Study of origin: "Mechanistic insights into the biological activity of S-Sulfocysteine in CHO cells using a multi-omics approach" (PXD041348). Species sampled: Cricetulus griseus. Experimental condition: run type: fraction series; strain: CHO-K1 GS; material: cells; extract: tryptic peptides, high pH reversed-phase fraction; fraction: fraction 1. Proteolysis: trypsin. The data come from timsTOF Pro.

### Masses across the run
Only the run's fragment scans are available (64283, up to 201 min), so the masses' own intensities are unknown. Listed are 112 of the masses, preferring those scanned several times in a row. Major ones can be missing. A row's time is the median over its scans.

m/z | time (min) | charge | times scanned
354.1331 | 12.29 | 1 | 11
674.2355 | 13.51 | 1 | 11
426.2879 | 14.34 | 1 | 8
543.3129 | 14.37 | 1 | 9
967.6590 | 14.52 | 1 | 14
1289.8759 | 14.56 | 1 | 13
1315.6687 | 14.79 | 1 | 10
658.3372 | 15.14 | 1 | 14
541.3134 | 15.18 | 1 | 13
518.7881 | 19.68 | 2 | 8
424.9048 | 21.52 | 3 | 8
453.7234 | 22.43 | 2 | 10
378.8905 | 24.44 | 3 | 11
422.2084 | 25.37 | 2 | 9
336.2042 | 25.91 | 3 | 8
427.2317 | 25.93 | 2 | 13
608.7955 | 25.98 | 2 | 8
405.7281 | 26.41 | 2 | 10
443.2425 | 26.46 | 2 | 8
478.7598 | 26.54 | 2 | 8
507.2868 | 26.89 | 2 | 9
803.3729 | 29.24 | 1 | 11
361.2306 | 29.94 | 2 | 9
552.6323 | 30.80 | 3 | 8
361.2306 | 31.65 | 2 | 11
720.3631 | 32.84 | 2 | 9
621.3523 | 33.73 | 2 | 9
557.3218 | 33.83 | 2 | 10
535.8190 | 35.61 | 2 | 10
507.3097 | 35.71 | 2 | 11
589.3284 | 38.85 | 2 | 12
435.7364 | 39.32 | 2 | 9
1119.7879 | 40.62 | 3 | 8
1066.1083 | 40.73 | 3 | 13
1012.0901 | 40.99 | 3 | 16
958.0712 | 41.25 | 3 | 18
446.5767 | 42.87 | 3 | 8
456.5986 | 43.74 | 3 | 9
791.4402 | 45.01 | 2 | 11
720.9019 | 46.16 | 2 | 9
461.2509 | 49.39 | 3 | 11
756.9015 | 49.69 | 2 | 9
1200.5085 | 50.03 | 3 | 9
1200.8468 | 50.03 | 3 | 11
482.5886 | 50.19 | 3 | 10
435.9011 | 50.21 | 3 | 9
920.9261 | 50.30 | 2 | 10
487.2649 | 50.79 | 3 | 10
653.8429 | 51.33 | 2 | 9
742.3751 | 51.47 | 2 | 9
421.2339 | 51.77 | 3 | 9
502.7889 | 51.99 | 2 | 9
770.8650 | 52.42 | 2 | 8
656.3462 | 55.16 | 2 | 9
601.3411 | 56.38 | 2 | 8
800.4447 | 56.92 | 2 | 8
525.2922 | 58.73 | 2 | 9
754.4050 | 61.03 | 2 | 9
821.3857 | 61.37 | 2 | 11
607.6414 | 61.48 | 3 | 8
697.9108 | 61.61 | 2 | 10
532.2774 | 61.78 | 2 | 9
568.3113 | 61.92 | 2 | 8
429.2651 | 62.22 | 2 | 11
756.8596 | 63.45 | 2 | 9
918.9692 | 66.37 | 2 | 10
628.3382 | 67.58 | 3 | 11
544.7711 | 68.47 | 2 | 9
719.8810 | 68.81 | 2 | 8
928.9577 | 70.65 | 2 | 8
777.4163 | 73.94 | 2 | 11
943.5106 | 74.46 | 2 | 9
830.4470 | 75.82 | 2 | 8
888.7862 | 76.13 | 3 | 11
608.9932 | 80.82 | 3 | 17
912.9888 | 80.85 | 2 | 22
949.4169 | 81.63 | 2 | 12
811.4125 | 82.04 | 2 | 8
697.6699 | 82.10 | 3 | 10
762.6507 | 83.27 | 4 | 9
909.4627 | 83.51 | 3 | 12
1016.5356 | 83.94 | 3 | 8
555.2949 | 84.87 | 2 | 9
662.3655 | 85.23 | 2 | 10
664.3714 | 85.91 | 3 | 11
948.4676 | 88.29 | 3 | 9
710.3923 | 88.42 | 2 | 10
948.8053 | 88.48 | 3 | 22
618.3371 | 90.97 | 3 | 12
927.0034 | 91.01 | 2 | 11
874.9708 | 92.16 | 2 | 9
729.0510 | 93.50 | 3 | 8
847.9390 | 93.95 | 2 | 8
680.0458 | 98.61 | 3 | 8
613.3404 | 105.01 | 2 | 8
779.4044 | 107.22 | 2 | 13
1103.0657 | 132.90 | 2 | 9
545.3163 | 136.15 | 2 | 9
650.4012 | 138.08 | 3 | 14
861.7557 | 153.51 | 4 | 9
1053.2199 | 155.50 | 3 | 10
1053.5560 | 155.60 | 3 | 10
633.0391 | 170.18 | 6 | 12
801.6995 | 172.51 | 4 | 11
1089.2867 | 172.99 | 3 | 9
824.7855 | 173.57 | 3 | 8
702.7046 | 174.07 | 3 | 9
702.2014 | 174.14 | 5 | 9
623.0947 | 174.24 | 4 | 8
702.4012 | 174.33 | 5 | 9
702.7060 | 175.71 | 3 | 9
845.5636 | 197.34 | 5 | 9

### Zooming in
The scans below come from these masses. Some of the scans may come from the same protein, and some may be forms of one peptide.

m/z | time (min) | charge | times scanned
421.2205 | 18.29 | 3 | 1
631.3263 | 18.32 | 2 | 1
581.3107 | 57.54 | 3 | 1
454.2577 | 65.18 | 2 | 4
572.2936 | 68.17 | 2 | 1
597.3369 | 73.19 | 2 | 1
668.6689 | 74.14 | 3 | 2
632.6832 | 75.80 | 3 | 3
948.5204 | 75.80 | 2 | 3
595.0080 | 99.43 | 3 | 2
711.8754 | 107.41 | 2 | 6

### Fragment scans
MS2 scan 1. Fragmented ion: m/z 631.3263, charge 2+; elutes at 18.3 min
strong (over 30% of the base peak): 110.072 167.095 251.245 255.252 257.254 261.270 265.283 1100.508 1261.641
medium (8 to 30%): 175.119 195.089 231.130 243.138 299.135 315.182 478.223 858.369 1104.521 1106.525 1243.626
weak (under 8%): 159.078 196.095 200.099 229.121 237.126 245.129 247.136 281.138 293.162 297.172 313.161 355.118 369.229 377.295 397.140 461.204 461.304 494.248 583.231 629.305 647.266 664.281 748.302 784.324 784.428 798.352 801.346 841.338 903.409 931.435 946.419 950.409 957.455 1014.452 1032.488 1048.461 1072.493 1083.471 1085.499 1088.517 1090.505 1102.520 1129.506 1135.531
Candidate: [TMTpro]-VGHGESSER
Match probability: 0.90
From: Hydroxysteroid dehydrogenase-like protein 2 (I79_012714, G3HPK0)
Ions assigned: {"y1": 175.119, "y4": 478.223, "y6": 664.281, "y7": 801.346, "y8": 858.369, "b2": 461.304, "b5": 784.428, "y4-NH3": 461.204, "y6-NH3": 647.266, "y7-NH3": 784.324, "y8-NH3": 841.338, "precursor": 1261.641, "imm. H": 110.072}

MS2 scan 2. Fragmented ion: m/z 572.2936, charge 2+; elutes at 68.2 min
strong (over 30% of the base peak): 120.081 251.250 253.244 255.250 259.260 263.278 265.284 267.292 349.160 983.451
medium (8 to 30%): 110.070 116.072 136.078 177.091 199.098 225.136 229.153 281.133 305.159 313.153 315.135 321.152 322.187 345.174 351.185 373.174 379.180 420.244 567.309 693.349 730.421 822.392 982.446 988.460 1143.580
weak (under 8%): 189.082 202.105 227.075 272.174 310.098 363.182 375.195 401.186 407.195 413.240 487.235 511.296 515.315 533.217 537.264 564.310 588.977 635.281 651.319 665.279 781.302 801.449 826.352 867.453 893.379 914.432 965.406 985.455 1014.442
Candidate: [TMTpro]-GMAEEFR
Match probability: 0.40
From: Hydroxysteroid dehydrogenase-like protein 2 (I79_012714, G3HPK0), if the peptide is right
Ions assigned: {"y2": 322.187, "y5": 651.319, "b3": 564.310, "b4": 693.349, "b5": 822.392, "y2-NH3": 305.159, "imm. F": 120.081}

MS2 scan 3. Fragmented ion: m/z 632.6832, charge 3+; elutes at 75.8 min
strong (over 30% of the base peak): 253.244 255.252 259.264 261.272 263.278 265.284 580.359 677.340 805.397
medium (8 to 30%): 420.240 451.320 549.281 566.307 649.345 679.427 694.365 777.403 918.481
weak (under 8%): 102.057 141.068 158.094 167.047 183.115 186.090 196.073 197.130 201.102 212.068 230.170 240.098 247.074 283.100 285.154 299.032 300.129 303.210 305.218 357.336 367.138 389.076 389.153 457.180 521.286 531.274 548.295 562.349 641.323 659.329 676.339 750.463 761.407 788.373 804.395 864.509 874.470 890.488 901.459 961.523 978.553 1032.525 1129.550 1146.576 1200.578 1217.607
Candidate: [TMTpro]-DEQQINNAVEK[TMTpro]
Match probability: 0.99
From: Hydroxysteroid dehydrogenase-like protein 2 (I79_012714, G3HPK0)
Ions assigned: {"y1": 451.320, "y2": 580.359, "y3": 679.427, "y4": 750.463, "y5": 864.509, "y6": 978.553, "b1": 420.240, "b2": 549.281, "b3": 677.340, "b4": 805.397, "b5": 918.481, "b6": 1032.525, "b7": 1146.576, "b8": 1217.607, "y2-H2O": 562.349, "y6-NH3": 961.523, "b2-H2O": 531.274, "b3-H2O": 659.329, "b4-NH3": 788.373, "b5-NH3": 901.459, "b7-NH3": 1129.550, "b8-NH3": 1200.578, "a2": 521.286, "a3": 649.345, "a4": 777.403, "a5": 890.488, "int(NAV)": 285.154, "int(NNA)": 300.129}

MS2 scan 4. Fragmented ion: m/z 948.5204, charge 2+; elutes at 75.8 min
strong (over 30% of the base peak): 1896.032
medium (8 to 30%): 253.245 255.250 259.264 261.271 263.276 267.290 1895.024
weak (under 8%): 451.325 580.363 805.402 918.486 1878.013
The same neutral mass as scan 3, at another charge and at about the same time. Shared peaks include that scan's b4, b5, y1 and y2.
Candidate: [TMTpro]-DEQQINNAVEK[TMTpro]
Match probability: 0.90
From: Hydroxysteroid dehydrogenase-like protein 2 (I79_012714, G3HPK0)
Ions assigned: {"y1": 451.325, "y2": 580.363, "b4": 805.402, "b5": 918.486, "precursor": 1896.032}

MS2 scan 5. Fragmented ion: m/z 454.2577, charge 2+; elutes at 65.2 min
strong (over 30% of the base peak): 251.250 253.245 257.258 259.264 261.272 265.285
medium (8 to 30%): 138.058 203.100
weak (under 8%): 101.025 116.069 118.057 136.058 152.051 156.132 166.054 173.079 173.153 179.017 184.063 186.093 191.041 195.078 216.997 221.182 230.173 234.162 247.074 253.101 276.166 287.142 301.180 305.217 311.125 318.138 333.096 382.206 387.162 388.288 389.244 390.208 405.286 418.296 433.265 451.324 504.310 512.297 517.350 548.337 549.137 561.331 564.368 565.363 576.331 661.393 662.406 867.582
Candidate: no peptide assigned

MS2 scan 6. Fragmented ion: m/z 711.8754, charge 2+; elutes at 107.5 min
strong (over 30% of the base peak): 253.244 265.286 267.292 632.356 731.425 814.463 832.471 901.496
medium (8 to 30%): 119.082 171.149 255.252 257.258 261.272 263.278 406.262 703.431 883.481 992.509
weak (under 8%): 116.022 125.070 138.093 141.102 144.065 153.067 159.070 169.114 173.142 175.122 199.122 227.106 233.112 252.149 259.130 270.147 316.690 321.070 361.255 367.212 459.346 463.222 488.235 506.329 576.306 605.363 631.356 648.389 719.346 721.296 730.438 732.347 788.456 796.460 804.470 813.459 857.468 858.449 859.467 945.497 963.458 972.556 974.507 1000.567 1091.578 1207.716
Candidate: [TMTpro]-TPEVTC[Carbamidomethyl]VVVD
Match probability: 0.99
Ions assigned: {"y2": 233.112, "b1": 406.262, "b3": 632.356, "b4": 731.425, "b5": 832.471, "b6": 992.509, "b7": 1091.578, "b5-H2O": 814.463, "a4": 703.431}

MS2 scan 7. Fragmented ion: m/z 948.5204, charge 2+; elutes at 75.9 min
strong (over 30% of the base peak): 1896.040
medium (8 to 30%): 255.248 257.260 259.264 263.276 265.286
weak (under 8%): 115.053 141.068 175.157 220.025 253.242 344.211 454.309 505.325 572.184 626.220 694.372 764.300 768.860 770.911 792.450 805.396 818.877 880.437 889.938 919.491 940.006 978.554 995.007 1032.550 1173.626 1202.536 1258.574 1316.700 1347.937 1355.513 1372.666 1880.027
Candidate: [TMTpro]-DEQQINNAVEK[TMTpro]
Match probability: 0.90
From: Hydroxysteroid dehydrogenase-like protein 2 (I79_012714, G3HPK0)
Ions assigned: {"y6": 978.554, "b4": 805.396, "b9": 1316.700, "precursor-NH3++": 940.006, "precursor": 1896.040}

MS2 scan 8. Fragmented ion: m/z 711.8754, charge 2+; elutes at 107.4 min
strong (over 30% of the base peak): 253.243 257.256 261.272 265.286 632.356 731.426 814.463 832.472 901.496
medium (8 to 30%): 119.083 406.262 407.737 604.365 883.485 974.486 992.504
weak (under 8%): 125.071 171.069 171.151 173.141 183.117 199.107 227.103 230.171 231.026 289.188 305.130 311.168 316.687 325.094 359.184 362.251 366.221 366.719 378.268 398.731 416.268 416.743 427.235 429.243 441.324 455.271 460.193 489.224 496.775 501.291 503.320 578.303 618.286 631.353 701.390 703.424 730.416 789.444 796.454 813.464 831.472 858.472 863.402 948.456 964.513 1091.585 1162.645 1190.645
The same precursor as scan 6 and at about the same time. Shared peaks include scan 6's b1, b3, b4, b5, b6 and b7.
Candidate: [TMTpro]-TPEVTC[Carbamidomethyl]VVVD
Match probability: 0.99
Ions assigned: {"b1": 406.262, "b2": 503.320, "b3": 632.356, "b4": 731.426, "b5": 832.472, "b6": 992.504, "b7": 1091.585, "b8": 1190.645, "b5-H2O": 814.463, "b6-H2O": 974.486, "a1": 378.268, "a3": 604.365, "a6": 964.513, "a8": 1162.645, "int(PE-CO)": 199.107, "int(PE)": 227.103}

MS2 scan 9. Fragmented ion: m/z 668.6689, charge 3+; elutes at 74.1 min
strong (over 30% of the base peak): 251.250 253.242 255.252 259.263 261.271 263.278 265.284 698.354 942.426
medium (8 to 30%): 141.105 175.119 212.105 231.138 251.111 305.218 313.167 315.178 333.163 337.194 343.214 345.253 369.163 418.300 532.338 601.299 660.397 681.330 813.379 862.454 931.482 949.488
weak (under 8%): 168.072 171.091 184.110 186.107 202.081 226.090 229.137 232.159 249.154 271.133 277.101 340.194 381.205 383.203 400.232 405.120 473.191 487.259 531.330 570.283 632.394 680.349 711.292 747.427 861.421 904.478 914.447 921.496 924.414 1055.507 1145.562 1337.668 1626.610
Candidate: [TMTpro]-LNQSDSIEDPNSPAGR
Match probability: 0.99
From: Protein Hook homolog 3 (A0A8C2LUY1)
Ions assigned: {"y1": 175.119, "y4": 400.232, "y5": 487.259, "y6": 601.299, "y7": 698.354, "y8": 813.379, "y9": 942.426, "y10": 1055.507, "b1": 418.300, "b2": 532.338, "b3": 660.397, "b4": 747.427, "b5": 862.454, "b6": 949.488, "y4-NH3": 383.203, "y7-H2O": 680.349, "y7-NH3": 681.330, "y9-H2O": 924.414, "b6-H2O": 931.482, "a3": 632.394, "a6": 921.496}

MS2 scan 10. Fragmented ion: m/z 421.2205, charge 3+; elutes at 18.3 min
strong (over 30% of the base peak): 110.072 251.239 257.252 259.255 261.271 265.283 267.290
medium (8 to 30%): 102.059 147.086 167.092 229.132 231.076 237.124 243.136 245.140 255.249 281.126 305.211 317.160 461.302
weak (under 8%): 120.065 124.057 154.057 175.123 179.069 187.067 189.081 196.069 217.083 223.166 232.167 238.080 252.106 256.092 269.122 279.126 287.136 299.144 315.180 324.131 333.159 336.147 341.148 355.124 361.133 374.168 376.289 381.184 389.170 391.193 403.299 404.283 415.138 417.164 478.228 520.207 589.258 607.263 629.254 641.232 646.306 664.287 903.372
The same neutral mass as scan 1, at another charge and at about the same time. The peaks in common include that scan's b2, y4 and y6.
Candidate: [TMTpro]-VGHGESSER
Match probability: 0.99
From: Hydroxysteroid dehydrogenase-like protein 2 (I79_012714, G3HPK0)
Ions assigned: {"y3": 391.193, "y4": 478.228, "y5": 607.263, "y6": 664.287, "b1": 404.283, "b2": 461.302, "y2-NH3": 287.136, "y3-NH3": 374.168, "y5-H2O": 589.258, "y6-NH3++": 324.131, "a1": 376.289, "int(GHG)": 252.106, "int(GESS)": 361.133, "imm. H": 110.072, "tag ion": 305.211}

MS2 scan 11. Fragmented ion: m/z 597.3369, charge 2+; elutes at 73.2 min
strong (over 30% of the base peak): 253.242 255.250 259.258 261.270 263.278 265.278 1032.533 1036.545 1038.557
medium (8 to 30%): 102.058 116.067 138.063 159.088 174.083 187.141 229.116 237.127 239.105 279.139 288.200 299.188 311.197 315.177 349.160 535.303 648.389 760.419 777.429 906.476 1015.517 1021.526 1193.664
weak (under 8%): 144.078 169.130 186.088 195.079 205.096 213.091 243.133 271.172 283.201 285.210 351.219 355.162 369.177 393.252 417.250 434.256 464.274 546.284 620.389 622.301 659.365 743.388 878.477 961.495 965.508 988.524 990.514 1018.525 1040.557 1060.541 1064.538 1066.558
Candidate: [TMTpro]-ETIEELR
Match probability: 0.90
From: Protein Hook homolog 3 (A0A8C2LUY1)
Ions assigned: {"y2": 288.200, "y3": 417.250, "y4": 546.284, "y5": 659.365, "y6": 760.419, "b1": 434.256, "b2": 535.303, "b3": 648.389, "b4": 777.429, "b5": 906.476, "y2-NH3": 271.172, "y6-NH3": 743.388, "a3": 620.389, "a5": 878.477, "precursor": 1193.664}

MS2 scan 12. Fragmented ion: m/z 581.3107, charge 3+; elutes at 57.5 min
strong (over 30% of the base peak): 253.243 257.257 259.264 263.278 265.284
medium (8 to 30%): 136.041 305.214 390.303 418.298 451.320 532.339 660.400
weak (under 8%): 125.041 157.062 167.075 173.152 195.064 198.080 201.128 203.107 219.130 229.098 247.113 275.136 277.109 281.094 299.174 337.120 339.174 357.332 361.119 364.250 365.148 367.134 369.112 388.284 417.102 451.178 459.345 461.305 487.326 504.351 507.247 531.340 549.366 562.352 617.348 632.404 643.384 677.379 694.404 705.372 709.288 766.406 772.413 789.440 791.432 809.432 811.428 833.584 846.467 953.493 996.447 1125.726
Candidate: [TMTpro]-INQEGSDNEK[TMTpro]
Match probability: 0.99
From: Protein Hook homolog 3 (A0A8C2LUY1)
Ions assigned: {"y1": 451.320, "y3": 694.404, "y4": 809.432, "y6": 953.493, "b1": 418.298, "b2": 532.339, "b3": 660.400, "b4": 789.440, "b5": 846.467, "y2-H2O": 562.352, "y3-NH3": 677.379, "b4-NH3": 772.413, "a1": 390.303, "a2": 504.351, "a3": 632.404, "tag ion": 305.214}

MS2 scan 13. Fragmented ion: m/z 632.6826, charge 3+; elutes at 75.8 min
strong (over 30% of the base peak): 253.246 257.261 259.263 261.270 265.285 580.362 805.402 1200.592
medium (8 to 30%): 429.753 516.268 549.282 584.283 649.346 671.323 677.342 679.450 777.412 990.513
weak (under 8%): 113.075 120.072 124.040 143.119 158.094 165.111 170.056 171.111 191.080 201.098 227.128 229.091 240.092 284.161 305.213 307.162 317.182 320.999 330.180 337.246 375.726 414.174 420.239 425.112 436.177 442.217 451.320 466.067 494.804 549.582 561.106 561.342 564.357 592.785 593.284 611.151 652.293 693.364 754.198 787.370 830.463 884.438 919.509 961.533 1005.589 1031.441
Same neutral mass as scan 4, at another charge and at about the same time. The peaks in common include that scan's b4, y1 and y2.
Candidate: [TMTpro]-DEQQINNAVEK[TMTpro]
Match probability: 0.99
From: Hydroxysteroid dehydrogenase-like protein 2 (I79_012714, G3HPK0)
Ions assigned: {"y1": 451.320, "y2": 580.362, "b1": 420.239, "b2": 549.282, "b3": 677.342, "b4": 805.402, "y6-NH3": 961.533, "b8-NH3": 1200.592, "a3": 649.346, "tag ion": 305.213}

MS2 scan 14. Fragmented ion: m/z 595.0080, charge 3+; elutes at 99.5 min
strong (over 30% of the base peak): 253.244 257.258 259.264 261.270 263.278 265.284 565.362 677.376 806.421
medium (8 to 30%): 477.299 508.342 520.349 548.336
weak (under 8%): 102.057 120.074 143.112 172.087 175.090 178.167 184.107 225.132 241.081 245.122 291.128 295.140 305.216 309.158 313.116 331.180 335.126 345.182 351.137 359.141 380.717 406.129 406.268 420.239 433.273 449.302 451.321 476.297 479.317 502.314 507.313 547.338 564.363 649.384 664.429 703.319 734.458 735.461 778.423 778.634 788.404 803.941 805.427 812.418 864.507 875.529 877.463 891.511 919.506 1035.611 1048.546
Candidate: [TMTpro]-TAAEEIEAVGGK[TMTpro]
Match probability: 0.99
From: Hydroxysteroid dehydrogenase-like protein 2 (I79_012714, G3HPK0)
Ions assigned: {"y1": 451.321, "y2": 508.342, "y3": 565.362, "y4": 664.429, "y5": 735.461, "y6": 864.507, "b2": 477.299, "b3": 548.336, "b4": 677.376, "b5": 806.421, "b6": 919.506, "b7": 1048.546, "b5-H2O": 788.404, "a2": 449.302, "a4": 649.384, "a5": 778.423, "a6": 891.511, "tag ion": 305.216}

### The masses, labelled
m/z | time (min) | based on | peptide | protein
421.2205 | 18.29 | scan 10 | [TMTpro]-VGHGESSER | Hydroxysteroid dehydrogenase-like protein 2 (G3HPK0)
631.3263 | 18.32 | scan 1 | [TMTpro]-VGHGESSER | Hydroxysteroid dehydrogenase-like protein 2 (G3HPK0)
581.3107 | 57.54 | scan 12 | [TMTpro]-INQEGSDNEK[TMTpro] | Protein Hook homolog 3 (A0A8C2LUY1)
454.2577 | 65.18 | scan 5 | no label | -
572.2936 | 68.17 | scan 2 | [TMTpro]-GMAEEFR (only a guess) | Hydroxysteroid dehydrogenase-like protein 2 (G3HPK0), if the peptide is right
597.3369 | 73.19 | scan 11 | [TMTpro]-ETIEELR | Protein Hook homolog 3 (A0A8C2LUY1)
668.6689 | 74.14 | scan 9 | [TMTpro]-LNQSDSIEDPNSPAGR | Protein Hook homolog 3 (A0A8C2LUY1)
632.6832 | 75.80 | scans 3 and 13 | [TMTpro]-DEQQINNAVEK[TMTpro] | Hydroxysteroid dehydrogenase-like protein 2 (G3HPK0)
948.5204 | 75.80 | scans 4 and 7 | [TMTpro]-DEQQINNAVEK[TMTpro] | Hydroxysteroid dehydrogenase-like protein 2 (G3HPK0)
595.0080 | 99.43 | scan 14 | [TMTpro]-TAAEEIEAVGGK[TMTpro] | Hydroxysteroid dehydrogenase-like protein 2 (G3HPK0)
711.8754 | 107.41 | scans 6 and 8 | [TMTpro]-TPEVTC[Carbamidomethyl]VVVD | -

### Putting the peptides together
- Scans 1, 3, 4, 7, 10, 13 and 14: 3 peptides of Hydroxysteroid dehydrogenase-like protein 2 (I79_012714, G3HPK0). These scans cover residues 56-67, 77-87 and 453-461 of its 515 residues. Scan 2 may belong here too.
- Scans 9, 11 and 12: 3 peptides of Protein Hook homolog 3 (A0A8C2LUY1). These scans cover residues 227-242, 422-428 and 479-488 of its 740 residues.